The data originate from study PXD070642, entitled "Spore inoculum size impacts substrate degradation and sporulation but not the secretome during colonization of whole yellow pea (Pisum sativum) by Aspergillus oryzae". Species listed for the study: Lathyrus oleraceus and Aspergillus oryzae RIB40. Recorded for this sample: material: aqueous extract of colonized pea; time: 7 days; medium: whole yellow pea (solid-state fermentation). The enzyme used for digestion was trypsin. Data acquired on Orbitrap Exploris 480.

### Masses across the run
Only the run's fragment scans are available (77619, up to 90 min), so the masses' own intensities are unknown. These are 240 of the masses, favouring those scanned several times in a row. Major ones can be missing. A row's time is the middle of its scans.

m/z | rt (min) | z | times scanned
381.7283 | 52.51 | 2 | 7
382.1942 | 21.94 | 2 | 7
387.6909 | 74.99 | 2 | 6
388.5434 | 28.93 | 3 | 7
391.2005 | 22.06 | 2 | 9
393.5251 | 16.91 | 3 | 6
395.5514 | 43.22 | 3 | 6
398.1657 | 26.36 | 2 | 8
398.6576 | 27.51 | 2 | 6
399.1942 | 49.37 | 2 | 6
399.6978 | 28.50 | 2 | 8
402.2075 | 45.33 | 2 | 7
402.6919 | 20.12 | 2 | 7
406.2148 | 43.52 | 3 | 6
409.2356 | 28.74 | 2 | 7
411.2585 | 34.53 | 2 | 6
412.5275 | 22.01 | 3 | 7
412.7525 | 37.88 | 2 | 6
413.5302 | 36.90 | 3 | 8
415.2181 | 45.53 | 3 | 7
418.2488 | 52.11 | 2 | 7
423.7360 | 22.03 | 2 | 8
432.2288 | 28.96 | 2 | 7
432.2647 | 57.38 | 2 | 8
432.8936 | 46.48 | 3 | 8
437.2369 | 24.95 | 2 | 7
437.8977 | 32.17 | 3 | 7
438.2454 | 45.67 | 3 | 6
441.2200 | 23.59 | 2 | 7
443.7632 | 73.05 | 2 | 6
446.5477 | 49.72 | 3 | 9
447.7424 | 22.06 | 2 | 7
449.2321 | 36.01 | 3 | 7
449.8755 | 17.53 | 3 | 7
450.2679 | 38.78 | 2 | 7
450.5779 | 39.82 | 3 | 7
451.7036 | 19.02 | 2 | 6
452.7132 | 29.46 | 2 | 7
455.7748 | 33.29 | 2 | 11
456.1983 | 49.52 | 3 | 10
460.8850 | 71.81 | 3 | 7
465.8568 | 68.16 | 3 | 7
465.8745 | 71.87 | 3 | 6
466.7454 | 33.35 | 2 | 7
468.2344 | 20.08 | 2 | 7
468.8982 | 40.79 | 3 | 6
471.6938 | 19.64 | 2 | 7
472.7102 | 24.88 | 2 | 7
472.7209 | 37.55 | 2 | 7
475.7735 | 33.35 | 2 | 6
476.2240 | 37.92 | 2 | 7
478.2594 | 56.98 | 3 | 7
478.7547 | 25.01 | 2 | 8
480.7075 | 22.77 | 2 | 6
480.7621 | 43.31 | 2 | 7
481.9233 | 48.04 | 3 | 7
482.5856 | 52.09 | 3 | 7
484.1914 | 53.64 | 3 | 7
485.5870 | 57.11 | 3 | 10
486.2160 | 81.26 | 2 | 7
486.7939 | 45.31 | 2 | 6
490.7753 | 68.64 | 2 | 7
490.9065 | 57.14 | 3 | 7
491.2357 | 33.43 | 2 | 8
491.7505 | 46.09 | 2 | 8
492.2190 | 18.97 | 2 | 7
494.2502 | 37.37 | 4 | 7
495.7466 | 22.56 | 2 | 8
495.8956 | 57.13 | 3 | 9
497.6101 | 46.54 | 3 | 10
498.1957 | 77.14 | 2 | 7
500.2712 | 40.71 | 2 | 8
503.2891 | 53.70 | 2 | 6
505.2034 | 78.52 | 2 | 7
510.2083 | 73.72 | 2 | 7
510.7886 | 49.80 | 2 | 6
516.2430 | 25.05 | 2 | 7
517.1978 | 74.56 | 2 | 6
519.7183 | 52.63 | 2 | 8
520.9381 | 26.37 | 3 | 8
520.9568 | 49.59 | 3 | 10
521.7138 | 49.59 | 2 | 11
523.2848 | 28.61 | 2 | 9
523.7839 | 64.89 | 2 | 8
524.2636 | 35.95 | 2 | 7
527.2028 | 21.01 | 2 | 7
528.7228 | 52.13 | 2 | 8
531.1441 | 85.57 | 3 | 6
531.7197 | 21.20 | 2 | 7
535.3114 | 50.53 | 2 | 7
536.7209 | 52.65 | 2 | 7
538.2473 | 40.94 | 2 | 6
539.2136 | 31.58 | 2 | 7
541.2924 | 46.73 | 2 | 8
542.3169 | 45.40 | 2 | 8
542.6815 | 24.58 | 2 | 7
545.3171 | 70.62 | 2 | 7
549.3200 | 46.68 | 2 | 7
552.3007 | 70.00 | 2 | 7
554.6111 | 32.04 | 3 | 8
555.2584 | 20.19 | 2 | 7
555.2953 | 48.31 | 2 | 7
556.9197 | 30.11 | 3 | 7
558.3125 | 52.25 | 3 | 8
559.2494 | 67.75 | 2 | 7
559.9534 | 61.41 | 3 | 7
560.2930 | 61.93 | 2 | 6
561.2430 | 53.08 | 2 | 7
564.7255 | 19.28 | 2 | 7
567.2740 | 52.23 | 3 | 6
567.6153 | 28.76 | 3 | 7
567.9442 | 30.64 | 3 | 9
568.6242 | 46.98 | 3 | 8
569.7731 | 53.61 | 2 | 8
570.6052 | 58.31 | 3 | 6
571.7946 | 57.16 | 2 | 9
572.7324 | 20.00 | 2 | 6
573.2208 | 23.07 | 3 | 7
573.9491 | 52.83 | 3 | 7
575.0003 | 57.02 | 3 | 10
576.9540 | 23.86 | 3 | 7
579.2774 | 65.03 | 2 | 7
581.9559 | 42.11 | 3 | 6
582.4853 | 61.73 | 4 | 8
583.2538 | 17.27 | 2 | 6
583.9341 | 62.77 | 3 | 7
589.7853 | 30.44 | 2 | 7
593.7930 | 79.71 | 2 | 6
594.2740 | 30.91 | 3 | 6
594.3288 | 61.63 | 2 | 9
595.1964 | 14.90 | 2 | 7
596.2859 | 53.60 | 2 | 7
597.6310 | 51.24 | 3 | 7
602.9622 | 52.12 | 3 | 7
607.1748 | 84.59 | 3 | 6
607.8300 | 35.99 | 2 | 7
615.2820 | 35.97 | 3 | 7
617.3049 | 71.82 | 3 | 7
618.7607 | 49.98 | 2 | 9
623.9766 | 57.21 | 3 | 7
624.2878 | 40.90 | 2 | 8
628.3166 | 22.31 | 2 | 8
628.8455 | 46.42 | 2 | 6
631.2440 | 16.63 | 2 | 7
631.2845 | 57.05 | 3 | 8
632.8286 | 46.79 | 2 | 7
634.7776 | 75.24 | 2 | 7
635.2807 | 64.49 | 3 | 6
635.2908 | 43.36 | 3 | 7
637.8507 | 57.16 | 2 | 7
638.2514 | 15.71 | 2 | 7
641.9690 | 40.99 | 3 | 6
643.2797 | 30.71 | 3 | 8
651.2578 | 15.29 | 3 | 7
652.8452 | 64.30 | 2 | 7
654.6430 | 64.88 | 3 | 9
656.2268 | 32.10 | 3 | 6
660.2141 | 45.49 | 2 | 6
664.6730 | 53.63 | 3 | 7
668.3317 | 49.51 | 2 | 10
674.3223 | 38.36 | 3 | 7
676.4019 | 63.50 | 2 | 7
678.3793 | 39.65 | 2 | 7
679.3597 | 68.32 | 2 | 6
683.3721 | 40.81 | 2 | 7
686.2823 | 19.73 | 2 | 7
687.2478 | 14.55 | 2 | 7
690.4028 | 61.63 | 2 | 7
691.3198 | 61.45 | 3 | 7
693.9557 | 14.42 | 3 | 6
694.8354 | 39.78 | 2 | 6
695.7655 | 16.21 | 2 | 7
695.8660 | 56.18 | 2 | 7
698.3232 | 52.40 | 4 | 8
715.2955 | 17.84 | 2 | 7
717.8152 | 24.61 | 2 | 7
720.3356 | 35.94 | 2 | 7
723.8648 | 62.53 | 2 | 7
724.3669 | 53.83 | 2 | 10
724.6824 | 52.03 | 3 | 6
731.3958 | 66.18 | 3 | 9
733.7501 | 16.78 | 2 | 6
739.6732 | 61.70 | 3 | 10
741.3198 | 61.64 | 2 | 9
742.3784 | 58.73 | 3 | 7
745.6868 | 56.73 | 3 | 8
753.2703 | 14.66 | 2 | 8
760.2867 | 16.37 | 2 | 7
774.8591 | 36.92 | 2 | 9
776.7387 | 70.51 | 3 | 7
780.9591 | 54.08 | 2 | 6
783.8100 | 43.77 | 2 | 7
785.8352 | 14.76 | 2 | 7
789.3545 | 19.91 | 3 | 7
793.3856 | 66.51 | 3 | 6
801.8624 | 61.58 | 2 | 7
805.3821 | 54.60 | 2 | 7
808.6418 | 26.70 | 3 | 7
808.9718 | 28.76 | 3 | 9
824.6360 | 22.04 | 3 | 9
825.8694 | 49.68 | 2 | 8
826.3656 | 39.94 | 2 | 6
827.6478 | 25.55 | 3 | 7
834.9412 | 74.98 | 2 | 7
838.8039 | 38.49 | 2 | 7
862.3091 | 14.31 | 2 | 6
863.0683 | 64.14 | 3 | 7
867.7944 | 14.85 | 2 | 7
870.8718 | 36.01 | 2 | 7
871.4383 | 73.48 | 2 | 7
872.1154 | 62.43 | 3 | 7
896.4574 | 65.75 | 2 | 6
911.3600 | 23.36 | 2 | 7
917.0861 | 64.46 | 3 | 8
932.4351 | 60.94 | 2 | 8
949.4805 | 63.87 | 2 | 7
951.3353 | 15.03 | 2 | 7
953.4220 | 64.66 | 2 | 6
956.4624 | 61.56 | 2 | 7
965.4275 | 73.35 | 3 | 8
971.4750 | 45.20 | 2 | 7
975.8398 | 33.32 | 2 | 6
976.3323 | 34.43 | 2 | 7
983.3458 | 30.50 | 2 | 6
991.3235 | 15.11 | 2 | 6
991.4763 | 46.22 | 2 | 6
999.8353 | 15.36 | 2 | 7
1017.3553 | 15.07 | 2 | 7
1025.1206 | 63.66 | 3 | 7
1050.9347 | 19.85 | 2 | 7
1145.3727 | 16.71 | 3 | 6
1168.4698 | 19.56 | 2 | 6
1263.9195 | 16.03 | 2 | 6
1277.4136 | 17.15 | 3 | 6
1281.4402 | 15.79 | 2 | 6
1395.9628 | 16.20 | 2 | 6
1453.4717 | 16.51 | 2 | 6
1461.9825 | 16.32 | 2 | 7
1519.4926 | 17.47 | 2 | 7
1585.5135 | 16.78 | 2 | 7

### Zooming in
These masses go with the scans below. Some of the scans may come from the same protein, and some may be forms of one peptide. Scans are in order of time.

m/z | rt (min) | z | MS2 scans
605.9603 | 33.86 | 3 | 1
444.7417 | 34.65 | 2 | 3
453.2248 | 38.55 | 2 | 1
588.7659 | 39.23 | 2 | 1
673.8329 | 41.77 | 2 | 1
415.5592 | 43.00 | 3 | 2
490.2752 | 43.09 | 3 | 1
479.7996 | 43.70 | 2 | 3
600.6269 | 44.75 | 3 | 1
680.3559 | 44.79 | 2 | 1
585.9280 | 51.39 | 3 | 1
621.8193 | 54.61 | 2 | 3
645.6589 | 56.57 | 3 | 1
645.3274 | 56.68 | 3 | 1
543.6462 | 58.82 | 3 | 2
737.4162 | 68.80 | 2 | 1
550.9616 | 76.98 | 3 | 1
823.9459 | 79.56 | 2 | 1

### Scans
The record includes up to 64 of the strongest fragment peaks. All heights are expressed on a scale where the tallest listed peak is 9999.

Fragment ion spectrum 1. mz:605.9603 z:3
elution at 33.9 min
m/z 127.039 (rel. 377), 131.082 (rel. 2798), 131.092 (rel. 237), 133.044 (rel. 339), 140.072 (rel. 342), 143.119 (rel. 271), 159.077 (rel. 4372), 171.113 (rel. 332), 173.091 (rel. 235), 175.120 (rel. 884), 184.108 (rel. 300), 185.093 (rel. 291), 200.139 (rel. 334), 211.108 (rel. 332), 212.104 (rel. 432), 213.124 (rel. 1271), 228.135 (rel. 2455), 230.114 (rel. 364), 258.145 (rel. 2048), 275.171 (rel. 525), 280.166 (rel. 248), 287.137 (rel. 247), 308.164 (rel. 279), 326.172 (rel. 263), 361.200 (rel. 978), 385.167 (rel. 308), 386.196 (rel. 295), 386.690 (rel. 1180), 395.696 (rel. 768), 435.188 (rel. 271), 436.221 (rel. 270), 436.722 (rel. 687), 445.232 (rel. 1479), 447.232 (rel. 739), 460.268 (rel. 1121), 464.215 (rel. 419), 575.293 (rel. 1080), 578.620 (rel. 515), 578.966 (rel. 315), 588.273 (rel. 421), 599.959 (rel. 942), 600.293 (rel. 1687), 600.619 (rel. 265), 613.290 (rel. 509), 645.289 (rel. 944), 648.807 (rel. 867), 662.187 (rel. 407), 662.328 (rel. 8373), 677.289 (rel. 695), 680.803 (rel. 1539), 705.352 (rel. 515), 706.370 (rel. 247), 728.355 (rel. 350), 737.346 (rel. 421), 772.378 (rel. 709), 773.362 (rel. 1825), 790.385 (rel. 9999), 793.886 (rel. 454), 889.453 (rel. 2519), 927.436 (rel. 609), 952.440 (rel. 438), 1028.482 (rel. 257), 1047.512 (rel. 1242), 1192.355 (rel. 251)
Peak labels:
y1 175.120
y4 447.232
y6 677.289
y7 790.385
y7 2+ 395.696
y8 927.436
y8 2+ 464.215
y9 1028.482
y11 2+ 645.289
y12 2+ 680.803
y13 2+ 737.346
y14 2+ 793.886
b2 230.114
b8 889.453
y7-H2O 2+ 386.690
y11-CH4SO 2+ 613.290
y12-CH4SO 2+ 648.807
b2-H2O 212.104
b3-NH3 326.172
precursor-H2O 3+ 599.959
precursor-NH3 3+ 600.293
Interpretation: QTILAM[Oxidation]NTHLDDQGSR (0.99)
Protein: DNA, SC102 (AO090102000137, Q2UB27)

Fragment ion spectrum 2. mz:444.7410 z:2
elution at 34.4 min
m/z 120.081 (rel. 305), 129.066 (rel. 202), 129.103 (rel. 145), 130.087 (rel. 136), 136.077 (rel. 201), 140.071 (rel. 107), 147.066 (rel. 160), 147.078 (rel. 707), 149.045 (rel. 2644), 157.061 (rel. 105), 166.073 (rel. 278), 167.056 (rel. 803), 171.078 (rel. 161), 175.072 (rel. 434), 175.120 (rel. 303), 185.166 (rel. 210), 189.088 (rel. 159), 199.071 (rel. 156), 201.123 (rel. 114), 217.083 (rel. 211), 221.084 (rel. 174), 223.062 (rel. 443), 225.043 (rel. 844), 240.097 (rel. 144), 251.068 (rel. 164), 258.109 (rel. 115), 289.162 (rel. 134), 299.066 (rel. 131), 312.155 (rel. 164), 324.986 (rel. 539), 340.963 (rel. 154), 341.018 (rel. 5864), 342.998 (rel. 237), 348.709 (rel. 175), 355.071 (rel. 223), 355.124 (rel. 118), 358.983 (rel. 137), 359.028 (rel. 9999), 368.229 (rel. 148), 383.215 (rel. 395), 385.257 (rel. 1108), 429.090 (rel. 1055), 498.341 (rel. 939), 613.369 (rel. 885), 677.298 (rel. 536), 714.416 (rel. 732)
Peak labels:
y1 175.120
y3 385.257
y4 498.341
y5 613.369
y6 714.416
b2 175.072
y3-NH3 368.229
y6-H2O 2+ 348.709
b2-H2O 157.061
b3-H2O 258.109
a2 147.078
Interpretation: SSTDLPLR (0.99)
Protein: DNA, SC102 (AO090102000137, Q2UB27)

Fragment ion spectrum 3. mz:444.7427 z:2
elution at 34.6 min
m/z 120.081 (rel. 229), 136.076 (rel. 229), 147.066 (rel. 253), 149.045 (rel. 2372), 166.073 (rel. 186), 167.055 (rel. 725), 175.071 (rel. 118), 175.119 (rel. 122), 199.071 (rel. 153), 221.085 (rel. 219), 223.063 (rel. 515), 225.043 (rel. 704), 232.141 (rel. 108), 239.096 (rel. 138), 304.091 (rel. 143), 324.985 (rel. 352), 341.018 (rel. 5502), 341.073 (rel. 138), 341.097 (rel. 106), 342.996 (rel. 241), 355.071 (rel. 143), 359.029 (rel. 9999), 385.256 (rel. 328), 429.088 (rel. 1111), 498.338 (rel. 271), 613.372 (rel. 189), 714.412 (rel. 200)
Same precursor as scan 2 and at about the same time. The peaks in common include scan 2's b2, y1, y3, y4, y5 and y6.
Peak labels:
y1 175.119
y3 385.256
y4 498.338
y5 613.372
y6 714.412
b2 175.071
Interpretation: SSTDLPLR (0.90)
Protein: DNA, SC102 (AO090102000137, Q2UB27)

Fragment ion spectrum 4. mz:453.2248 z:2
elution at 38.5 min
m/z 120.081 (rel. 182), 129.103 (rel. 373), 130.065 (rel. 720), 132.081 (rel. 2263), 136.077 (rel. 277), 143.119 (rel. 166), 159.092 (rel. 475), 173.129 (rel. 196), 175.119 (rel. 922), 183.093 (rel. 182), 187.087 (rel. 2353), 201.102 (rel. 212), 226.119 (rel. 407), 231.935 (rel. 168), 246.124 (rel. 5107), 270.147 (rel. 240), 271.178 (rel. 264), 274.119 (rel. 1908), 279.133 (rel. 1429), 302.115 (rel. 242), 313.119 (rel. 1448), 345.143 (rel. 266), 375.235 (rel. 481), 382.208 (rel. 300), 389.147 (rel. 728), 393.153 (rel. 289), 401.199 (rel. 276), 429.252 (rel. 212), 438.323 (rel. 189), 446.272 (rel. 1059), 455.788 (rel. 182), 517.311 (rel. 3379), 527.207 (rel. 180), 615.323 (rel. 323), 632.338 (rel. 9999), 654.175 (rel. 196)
Peak labels:
y1 175.119
y3 375.235
y4 446.272
y5 517.311
y6 632.338
b2 274.119
b3 389.147
y2-NH3 271.178
y7-NH3 2+ 401.199
a2 246.124
internal WD 302.115
internal DAAS 345.143
W immonium 159.092
Interpretation: SWDAASIR (0.99)
Protein: DNA, SC102 (AO090102000137, Q2UB27)

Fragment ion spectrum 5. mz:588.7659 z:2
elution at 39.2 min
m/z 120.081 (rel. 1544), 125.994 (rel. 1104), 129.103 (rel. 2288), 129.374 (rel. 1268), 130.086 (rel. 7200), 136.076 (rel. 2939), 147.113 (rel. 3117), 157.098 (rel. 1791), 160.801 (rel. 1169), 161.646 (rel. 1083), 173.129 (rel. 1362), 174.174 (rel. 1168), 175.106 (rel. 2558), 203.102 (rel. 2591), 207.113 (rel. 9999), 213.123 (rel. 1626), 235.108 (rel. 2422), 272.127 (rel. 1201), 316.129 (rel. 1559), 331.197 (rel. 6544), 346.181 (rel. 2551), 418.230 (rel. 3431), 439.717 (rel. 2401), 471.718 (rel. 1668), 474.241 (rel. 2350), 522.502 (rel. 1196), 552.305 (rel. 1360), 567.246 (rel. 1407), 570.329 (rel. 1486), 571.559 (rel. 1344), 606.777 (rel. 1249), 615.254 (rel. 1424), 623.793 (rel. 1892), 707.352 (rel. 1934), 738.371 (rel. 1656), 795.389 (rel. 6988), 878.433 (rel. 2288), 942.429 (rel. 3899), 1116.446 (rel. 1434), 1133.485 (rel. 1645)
Peak labels:
y1 147.113
y4 552.305
y6 738.371
y7 795.389
y8 942.429
y8 2+ 471.718
b2 235.108
y1-H2O 129.103
y1-NH3 130.086
y8-CH4SO 878.433
y8-CH4SO 2+ 439.717
a2 207.113
F immonium 120.081
Y immonium 136.076
Interpretation: SFM[Oxidation]GGEEYLK (0.85)
Protein: Cytosine deaminase (AO090003000802, Q2UKH9)

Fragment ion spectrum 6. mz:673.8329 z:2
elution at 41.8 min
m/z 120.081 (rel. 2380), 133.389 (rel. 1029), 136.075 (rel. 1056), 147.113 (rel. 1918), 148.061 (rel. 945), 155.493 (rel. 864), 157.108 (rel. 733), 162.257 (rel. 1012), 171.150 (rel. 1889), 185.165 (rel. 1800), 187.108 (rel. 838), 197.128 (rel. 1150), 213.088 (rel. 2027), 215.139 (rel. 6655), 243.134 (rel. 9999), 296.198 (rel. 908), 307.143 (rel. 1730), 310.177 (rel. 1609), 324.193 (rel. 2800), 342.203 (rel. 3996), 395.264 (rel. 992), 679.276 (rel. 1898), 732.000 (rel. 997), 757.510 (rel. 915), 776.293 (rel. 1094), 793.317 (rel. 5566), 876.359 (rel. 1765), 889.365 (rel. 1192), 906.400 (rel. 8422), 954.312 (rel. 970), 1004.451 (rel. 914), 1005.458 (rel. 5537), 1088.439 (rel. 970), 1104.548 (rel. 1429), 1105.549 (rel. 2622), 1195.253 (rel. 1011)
Peak labels:
y1 147.113
y2 307.143
y5 679.276
y6 793.317
y7 906.400
y8 1005.458
y9 1104.548
b2 243.134
b3 342.203
y6-NH3 776.293
y7-NH3 889.365
b3-H2O 324.193
a2 215.139
Interpretation: ELVVLNNEEC[Carbamidomethyl]K (0.99)
Protein: Cytosine deaminase (AO090003000802, Q2UKH9)

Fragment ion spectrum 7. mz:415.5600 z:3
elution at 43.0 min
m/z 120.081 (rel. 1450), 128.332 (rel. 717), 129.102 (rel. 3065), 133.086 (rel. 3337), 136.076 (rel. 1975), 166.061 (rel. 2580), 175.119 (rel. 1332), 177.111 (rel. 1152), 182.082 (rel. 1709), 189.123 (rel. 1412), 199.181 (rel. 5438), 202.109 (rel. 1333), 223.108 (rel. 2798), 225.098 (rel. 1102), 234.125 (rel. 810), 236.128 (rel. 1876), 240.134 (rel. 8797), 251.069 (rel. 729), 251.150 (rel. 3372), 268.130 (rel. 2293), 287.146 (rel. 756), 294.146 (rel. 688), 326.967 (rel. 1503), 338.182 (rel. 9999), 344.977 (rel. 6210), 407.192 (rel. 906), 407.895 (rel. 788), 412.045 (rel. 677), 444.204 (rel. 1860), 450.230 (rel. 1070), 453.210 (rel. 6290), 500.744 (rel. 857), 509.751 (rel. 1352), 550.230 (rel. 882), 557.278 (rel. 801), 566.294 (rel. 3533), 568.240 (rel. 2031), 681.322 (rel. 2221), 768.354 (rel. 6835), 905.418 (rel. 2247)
Peak labels:
b2 251.150
b3 338.182
b4 453.210
b5 566.294
y1-H2O 129.102
y10-H2O 2+ 557.278
F immonium 120.081
Interpretation: IHSDLLTNFGK (0.40)
Protein: Autophagy-related protein 11 (KIW84_040304, A0A9D5AMU1, Pisum sativum), if the peptide is right

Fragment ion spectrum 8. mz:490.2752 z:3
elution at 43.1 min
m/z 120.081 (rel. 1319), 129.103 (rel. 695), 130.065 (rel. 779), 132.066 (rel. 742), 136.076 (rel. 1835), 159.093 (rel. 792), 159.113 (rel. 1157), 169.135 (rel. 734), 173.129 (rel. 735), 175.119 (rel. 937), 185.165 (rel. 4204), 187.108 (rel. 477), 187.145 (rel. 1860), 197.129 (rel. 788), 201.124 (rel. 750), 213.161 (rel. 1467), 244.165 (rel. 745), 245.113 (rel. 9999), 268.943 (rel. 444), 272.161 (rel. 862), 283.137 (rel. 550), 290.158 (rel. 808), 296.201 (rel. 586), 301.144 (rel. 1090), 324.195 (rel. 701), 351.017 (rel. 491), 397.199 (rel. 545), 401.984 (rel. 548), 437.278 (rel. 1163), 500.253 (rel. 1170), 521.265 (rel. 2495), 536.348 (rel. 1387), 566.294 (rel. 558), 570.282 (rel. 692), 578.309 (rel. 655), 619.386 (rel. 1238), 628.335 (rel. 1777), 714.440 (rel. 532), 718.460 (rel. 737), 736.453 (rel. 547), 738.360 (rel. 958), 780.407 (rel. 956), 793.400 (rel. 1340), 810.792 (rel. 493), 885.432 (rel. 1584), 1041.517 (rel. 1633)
Peak labels:
y1 175.119
y4 500.253
y6 738.360
y7 885.432
y9 1041.517
y9 2+ 521.265
y11 2+ 628.335
b2 213.161
b3-H2O 296.201
a2 185.165
internal TIG 272.161
F immonium 120.081
Interpretation: IVTIGVFTHHTSR via the M+1 peak (0.99)
Protein: DNA, SC102 (AO090102000137, Q2UB27)

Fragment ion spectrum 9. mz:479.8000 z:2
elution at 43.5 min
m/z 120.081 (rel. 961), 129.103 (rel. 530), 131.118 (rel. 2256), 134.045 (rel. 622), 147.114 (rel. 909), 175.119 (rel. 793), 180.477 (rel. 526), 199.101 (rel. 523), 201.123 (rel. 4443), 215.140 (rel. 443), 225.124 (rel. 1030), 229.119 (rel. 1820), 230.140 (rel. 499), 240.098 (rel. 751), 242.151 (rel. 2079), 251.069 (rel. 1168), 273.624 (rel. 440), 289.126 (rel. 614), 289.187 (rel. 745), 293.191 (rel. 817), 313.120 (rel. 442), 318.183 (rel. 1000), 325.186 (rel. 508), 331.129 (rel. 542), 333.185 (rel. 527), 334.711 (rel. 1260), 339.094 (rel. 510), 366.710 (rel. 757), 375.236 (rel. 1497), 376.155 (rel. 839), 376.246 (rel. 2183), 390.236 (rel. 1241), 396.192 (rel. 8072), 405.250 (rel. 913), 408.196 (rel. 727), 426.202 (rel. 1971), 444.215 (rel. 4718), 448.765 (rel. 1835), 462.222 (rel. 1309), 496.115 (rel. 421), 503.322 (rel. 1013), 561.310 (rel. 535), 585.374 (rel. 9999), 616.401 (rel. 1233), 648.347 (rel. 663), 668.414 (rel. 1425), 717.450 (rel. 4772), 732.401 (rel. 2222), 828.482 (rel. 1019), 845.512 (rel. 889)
Peak labels:
y1 147.114
y3 289.187
y4 390.236
y5 503.322
y6 616.401
y7 717.450
y8 845.512
b2 242.151
y1-H2O 129.103
y2-NH3 201.123
y8-NH3 828.482
b2-NH3 225.124
b3-H2O 325.186
Interpretation: LQTLLTAAK (0.99)
Protein: Large ribosomal subunit protein P1 (AO090001000485, Q2UN68)

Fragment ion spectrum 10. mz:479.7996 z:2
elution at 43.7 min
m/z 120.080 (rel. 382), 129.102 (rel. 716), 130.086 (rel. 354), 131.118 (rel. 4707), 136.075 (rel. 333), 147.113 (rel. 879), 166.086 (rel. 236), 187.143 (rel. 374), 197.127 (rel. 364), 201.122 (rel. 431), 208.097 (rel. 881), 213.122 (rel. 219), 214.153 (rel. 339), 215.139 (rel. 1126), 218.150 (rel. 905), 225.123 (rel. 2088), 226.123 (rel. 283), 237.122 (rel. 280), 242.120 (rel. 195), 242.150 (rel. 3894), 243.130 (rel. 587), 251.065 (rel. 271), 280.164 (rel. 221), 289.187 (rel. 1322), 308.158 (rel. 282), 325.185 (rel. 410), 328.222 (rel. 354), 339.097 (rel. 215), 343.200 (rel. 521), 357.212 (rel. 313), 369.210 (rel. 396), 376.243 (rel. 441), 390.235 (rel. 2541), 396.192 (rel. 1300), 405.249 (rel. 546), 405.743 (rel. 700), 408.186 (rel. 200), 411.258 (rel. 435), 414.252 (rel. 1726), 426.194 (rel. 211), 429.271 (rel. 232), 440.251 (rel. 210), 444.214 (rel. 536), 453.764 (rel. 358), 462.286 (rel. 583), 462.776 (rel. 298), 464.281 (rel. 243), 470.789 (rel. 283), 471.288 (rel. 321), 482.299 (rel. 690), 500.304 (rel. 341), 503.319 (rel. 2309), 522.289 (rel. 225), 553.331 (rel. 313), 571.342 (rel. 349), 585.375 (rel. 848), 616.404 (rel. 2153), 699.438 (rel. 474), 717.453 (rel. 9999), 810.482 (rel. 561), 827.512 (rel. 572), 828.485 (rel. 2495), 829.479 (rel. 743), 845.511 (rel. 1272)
Same precursor as scan 9 and at about the same time. The peaks in common include that scan's b2, y1, y3, y4, y5, y6, y7 and y8.
Peak labels:
y1 147.113
y2 218.150
y3 289.187
y4 390.235
y5 503.319
y6 616.404
y7 717.453
y8 845.511
b2 242.150
b3 343.200
y1-H2O 129.102
y1-NH3 130.086
y2-NH3 201.122
y7-H2O 699.438
y8-NH3 828.485
y8-H2O 2+ 414.252
b2-NH3 225.123
b3-H2O 325.185
a2 214.153
precursor-NH3 2+ 471.288
internal TL-CO 187.143
internal TL-H2O 197.127
internal TL 215.139
internal TLL 328.222
internal LTAA 357.212
internal TLLT 429.271
Interpretation: LQTLLTAAK (0.99)
Protein: Large ribosomal subunit protein P1 (AO090001000485, Q2UN68)

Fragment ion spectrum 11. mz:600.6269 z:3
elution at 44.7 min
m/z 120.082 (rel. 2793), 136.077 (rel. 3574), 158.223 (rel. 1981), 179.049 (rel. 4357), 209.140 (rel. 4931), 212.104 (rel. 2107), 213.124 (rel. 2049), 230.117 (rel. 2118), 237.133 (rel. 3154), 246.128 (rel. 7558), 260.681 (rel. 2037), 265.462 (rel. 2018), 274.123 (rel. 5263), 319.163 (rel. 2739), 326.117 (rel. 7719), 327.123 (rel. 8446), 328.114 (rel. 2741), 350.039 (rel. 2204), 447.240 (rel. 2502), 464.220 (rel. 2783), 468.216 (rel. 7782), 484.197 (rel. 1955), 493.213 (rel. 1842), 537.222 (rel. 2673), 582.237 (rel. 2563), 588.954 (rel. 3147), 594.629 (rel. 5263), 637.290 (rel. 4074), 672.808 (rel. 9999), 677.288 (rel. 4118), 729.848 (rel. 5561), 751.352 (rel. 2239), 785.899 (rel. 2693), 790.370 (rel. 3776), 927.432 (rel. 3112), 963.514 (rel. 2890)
Compared with scan 1, the neutral mass is about 16.00 Da lighter. Recurring here: that scan's b2, y4, y6, y7, y8 and y8 2+. Moved by the same mass, divided by the ion's charge: that scan's y11 2+ to 637.290, y12 2+ to 672.808, y14 2+ to 785.899.
Peak labels:
y4 447.240
y6 677.288
y7 790.370
y8 927.432
y8 2+ 464.220
y11 2+ 637.290
y12 2+ 672.808
y14 2+ 785.899
b2 230.117
b2-H2O 212.104
precursor-H2O 3+ 594.629
Interpretation: QTILAMNTHLDDQGSR (0.90)
Protein: DNA, SC102 (AO090102000137, Q2UB27)

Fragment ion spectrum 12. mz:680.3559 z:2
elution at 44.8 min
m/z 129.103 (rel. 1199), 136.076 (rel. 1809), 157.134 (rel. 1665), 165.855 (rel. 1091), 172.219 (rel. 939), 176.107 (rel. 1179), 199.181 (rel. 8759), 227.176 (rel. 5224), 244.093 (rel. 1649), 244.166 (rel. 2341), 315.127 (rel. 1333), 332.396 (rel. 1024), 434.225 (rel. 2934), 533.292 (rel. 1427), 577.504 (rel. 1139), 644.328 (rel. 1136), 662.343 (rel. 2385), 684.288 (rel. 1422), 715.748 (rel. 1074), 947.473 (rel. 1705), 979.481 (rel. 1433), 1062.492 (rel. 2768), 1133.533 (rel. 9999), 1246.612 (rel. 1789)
Peak labels:
y4 434.225
y5 533.292
y6 662.343
y9 947.473
y10 1062.492
y11 1133.533
y12 1246.612
b2 227.176
y1-H2O 129.103
y6-H2O 644.328
a2 199.181
Interpretation: ILADDGIEVTADK (0.99)
Protein: Large ribosomal subunit protein P1 (AO090001000485, Q2UN68)

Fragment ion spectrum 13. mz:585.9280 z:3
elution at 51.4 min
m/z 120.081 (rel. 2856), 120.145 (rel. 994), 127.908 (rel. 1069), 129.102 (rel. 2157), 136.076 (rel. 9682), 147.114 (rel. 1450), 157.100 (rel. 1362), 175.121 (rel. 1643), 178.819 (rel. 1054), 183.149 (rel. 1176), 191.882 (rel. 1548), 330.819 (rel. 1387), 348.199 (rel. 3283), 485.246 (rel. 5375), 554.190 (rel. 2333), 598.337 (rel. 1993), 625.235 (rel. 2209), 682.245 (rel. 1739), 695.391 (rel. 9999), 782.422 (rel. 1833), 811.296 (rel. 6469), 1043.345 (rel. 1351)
Peak labels:
y1 175.121
y4 598.337
y5 695.391
y5 2+ 348.199
y6 782.422
b5 554.190
b7 682.245
b8 811.296
F immonium 120.081
Y immonium 136.076
Interpretation: DDGHEAGEYSPIFYR (0.99)
Protein: DNA, SC102 (AO090102000137, Q2UB27)

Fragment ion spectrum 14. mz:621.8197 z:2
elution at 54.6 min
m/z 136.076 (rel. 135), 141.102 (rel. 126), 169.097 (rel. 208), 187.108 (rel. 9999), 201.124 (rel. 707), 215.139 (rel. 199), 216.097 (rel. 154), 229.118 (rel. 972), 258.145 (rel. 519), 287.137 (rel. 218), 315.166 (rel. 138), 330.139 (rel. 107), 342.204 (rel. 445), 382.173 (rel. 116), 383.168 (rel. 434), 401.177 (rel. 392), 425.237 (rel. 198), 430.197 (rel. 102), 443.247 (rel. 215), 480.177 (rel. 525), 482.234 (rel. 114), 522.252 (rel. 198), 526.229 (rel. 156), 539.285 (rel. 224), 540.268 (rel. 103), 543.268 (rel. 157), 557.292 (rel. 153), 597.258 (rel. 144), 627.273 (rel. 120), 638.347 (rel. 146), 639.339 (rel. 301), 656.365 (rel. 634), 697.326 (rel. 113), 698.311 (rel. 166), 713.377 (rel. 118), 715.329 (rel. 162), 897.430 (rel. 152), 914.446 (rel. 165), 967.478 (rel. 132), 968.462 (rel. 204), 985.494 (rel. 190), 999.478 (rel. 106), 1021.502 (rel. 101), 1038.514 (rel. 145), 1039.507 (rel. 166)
Peak labels:
y2 187.108
y3 258.145
b2 229.118
b3 342.204
b4 443.247
b5 557.292
b6 656.365
b7 713.377
b10 914.446
b11 985.494
y2-H2O 169.097
b4-H2O 425.237
b5-H2O 539.285
b5-NH3 540.268
b6-H2O 638.347
b6-NH3 639.339
b10-NH3 897.430
b11-H2O 967.478
b11-NH3 968.462
b12-H2O 1038.514
b12-NH3 1039.507
a2 201.124
internal LT 215.139
internal TN 216.097
internal TNV 315.166
Interpretation: DLLTNVGSGGAAPA (0.99)
Protein: Large ribosomal subunit protein P1 (AO090001000485, Q2UN68)

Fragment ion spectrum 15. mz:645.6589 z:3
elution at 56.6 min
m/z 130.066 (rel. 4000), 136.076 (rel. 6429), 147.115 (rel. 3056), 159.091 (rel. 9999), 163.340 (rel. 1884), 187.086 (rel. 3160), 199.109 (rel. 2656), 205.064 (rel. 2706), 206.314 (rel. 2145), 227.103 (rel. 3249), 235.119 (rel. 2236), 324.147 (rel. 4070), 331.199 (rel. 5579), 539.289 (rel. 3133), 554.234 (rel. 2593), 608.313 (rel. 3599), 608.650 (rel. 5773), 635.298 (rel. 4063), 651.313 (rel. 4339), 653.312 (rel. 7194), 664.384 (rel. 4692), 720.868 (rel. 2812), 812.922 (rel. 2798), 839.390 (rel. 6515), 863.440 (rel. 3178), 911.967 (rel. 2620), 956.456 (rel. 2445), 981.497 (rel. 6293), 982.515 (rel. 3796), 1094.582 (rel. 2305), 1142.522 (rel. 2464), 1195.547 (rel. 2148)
Peak labels:
y1 147.115
y3 331.199
y6 664.384
y9 981.497
y10 1094.582
b2 324.147
b4 554.234
b5 653.312
b6 839.390
b10 2+ 635.298
y10-NH3 2+ 539.289
internal TP 199.109
internal PH 235.119
W immonium 159.091
Interpretation: HWETVWLSETPHVPSK via the M+2 peak (0.99)
Protein: DNA, SC102 (AO090102000137, Q2UB27)

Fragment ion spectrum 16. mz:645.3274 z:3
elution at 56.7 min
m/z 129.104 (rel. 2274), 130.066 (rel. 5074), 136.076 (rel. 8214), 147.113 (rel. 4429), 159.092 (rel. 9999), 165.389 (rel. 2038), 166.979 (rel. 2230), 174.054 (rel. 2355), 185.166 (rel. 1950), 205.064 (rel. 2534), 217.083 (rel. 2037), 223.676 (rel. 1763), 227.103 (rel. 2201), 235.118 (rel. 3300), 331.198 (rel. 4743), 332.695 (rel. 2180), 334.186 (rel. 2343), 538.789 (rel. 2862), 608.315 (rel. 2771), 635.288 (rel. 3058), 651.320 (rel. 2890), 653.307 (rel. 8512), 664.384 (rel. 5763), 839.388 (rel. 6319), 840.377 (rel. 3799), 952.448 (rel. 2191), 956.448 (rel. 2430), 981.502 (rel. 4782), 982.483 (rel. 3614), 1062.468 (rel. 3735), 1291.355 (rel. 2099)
Peak labels:
y1 147.113
y3 331.198
y6 664.384
y6 2+ 332.695
y9 981.502
b5 653.307
b6 839.388
y1-H2O 129.104
y10-H2O 2+ 538.789
internal SE 217.083
internal PH 235.118
internal PHV 334.186
W immonium 159.092
Interpretation: HWETVWLSETPHVPSK via the M+1 peak (0.90)
Protein: DNA, SC102 (AO090102000137, Q2UB27)

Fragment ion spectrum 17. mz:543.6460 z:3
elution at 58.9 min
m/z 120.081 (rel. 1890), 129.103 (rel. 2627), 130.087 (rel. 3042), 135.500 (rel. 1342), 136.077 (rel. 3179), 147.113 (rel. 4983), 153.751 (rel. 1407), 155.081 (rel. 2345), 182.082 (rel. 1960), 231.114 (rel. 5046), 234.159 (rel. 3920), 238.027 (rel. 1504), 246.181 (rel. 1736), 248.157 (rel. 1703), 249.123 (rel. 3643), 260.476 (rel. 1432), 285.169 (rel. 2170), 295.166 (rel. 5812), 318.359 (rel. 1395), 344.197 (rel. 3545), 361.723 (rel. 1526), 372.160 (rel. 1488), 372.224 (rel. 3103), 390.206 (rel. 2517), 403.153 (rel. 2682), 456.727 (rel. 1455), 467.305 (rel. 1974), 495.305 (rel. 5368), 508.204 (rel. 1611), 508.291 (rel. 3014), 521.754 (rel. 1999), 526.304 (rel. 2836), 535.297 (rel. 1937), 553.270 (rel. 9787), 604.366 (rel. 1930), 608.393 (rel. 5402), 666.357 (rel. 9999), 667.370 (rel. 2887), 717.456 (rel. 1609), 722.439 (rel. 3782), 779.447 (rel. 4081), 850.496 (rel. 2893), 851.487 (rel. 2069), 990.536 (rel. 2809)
Peak labels:
y3 390.206
y4 553.270
y5 666.357
y6 779.447
b2 285.169
b4 495.305
b4 2+ 248.157
b5 608.393
b6 722.439
b6 2+ 361.723
b7 850.496
Y immonium 136.077
Interpretation: RQPLLNQLLYNTR (0.99)
Protein: DNA, SC102 (AO090102000137, Q2UB27)

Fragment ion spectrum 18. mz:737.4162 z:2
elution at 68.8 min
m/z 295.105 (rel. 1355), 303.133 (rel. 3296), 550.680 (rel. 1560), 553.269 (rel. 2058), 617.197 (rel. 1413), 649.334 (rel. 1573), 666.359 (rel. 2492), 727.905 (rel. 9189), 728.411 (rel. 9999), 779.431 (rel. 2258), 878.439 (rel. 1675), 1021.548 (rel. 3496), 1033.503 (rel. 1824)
Peak labels:
y4 553.269
y5 666.359
y6 779.431
y8 1021.548
y5-NH3 649.334
precursor-H2O 2+ 727.905
precursor-NH3 2+ 728.411
Interpretation: QPLLNQLLYNTR via the M+1 peak (0.90)
Protein: DNA, SC102 (AO090102000137, Q2UB27)

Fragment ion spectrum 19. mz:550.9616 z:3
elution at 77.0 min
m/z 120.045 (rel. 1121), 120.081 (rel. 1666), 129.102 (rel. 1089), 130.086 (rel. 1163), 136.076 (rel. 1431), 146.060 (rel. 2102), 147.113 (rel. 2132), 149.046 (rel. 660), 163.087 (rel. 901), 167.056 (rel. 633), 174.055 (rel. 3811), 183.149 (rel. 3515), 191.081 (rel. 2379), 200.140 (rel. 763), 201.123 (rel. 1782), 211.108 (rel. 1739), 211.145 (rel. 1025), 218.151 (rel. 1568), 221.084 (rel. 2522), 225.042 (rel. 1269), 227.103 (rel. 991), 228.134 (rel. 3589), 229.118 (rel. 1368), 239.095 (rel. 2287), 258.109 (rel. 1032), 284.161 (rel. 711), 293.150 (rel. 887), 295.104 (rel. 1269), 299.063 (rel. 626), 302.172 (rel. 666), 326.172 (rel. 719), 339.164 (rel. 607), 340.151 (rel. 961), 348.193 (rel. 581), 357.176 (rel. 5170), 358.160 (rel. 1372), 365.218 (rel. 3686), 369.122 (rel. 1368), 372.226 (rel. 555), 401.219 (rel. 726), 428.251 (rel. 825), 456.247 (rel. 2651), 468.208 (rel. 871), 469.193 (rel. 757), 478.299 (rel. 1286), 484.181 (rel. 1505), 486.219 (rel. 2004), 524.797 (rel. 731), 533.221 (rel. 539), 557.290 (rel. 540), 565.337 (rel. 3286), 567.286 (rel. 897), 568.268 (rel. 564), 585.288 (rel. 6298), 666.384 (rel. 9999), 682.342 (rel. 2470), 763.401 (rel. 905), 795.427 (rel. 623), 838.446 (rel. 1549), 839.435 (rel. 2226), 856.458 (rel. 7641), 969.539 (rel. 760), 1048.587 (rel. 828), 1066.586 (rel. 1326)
Peak labels:
y1 147.113
y2 218.151
y3 365.218
y4 478.299
y5 565.337
y6 666.384
y7 856.458
y8 969.539
y9 1066.586
b2 228.134
b3 357.176
b4 456.247
b5 585.288
b6 682.342
b7 795.427
y1-H2O 129.102
y1-NH3 130.086
y2-NH3 201.123
y3-NH3 348.193
y7-H2O 838.446
y7-NH3 839.435
y9-H2O 1048.587
y9-H2O 2+ 524.797
b2-NH3 211.108
b3-H2O 339.164
b3-NH3 340.151
b5-H2O 567.286
b5-NH3 568.268
a2 200.140
a4 428.251
internal PI-CO 183.149
internal PI 211.145
internal EP 227.103
internal EV 229.118
internal QE 258.109
internal TSI-H2O 284.161
internal TSI 302.172
internal VEP 326.172
internal EVE 358.160
internal PIW[Trp->Kynurenin] 401.219
internal QEVE 486.219
F immonium 120.081
Interpretation: VQEVEPIW[Trp->Kynurenin]TSIFAK (0.90)
Protein: Large ribosomal subunit protein P1 (AO090001000485, Q2UN68)

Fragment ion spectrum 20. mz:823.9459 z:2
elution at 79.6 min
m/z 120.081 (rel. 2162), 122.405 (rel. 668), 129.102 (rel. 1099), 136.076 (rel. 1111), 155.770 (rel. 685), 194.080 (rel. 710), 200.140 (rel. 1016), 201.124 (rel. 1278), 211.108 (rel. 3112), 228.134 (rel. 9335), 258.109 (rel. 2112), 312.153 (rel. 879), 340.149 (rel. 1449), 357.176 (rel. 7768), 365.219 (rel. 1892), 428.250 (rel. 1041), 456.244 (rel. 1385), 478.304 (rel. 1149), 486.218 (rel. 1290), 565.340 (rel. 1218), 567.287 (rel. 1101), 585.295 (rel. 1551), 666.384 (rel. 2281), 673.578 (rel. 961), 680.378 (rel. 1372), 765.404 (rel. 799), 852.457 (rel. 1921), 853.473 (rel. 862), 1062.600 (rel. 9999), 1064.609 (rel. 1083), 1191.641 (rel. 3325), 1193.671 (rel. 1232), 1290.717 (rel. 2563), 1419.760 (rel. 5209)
Against scan 19, this peptide measures about 3.99 Da lighter. Recurring here: that scan's b2, b3, b4, b5, y3, y4, y5 and y6. Shifted by that mass: scan 19's y7 to 852.457, y9 to 1062.600.
Peak labels:
y3 365.219
y4 478.304
y5 565.340
y6 666.384
y7 852.457
y9 1062.600
y10 1191.641
y11 1290.717
y12 1419.760
b2 228.134
b3 357.176
b4 456.244
b5 585.295
y1-H2O 129.102
y2-NH3 201.124
y13-H2O 2+ 765.404
b2-NH3 211.108
b3-NH3 340.149
b5-H2O 567.287
a2 200.140
a4 428.250
internal QE 258.109
internal QEVE 486.218
F immonium 120.081
Interpretation: VQEVEPIWTSIFAK (0.99)
Protein: Large ribosomal subunit protein P1 (AO090001000485, Q2UN68)

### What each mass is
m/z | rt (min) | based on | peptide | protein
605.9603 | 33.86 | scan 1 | QTILAM[Oxidation]NTHLDDQGSR | DNA, SC102 (Q2UB27)
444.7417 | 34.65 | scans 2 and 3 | SSTDLPLR | DNA, SC102 (Q2UB27)
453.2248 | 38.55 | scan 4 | SWDAASIR | DNA, SC102 (Q2UB27)
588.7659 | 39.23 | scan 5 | SFM[Oxidation]GGEEYLK | Cytosine deaminase (Q2UKH9)
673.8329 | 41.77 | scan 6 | ELVVLNNEEC[Carbamidomethyl]K | Cytosine deaminase (Q2UKH9)
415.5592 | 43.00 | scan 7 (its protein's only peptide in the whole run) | IHSDLLTNFGK (only a guess) | Autophagy-related protein 11 (A0A9D5AMU1), if the peptide is right (rests on one peptide)
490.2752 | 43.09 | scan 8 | IVTIGVFTHHTSR via the M+1 peak | DNA, SC102 (Q2UB27)
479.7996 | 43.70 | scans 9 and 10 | LQTLLTAAK | Large ribosomal subunit protein P1 (Q2UN68)
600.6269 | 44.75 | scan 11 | QTILAMNTHLDDQGSR | DNA, SC102 (Q2UB27)
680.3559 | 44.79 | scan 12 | ILADDGIEVTADK | Large ribosomal subunit protein P1 (Q2UN68)
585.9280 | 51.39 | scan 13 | DDGHEAGEYSPIFYR | DNA, SC102 (Q2UB27)
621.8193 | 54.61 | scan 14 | DLLTNVGSGGAAPA | Large ribosomal subunit protein P1 (Q2UN68)
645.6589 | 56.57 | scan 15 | HWETVWLSETPHVPSK via the M+2 peak | DNA, SC102 (Q2UB27)
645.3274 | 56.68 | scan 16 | HWETVWLSETPHVPSK via the M+1 peak | DNA, SC102 (Q2UB27)
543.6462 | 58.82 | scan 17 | RQPLLNQLLYNTR | DNA, SC102 (Q2UB27)
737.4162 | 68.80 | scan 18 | QPLLNQLLYNTR via the M+1 peak | DNA, SC102 (Q2UB27)
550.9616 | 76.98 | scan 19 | VQEVEPIW[Trp->Kynurenin]TSIFAK | Large ribosomal subunit protein P1 (Q2UN68)
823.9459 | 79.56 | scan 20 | VQEVEPIWTSIFAK | Large ribosomal subunit protein P1 (Q2UN68)

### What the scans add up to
- Scans 1, 2, 3, 4, 8, 11, 13, 15, 16, 17 and 18: 8 peptides of DNA, SC102 (AO090102000137, Q2UB27). These scans cover residues 3-10, 34-46, 93-107 and 115-167 of its 259 residues.
- Scans 5 and 6: 2 peptides of Cytosine deaminase (AO090003000802, Q2UKH9). These scans cover residues 104-113 and 118-128 of its 142 residues.
- Scans 9, 10, 12, 14, 19 and 20: 4 peptides of Large ribosomal subunit protein P1 (AO090001000485, Q2UN68). These scans cover residues 14-49 and 58-71 of its 109 residues.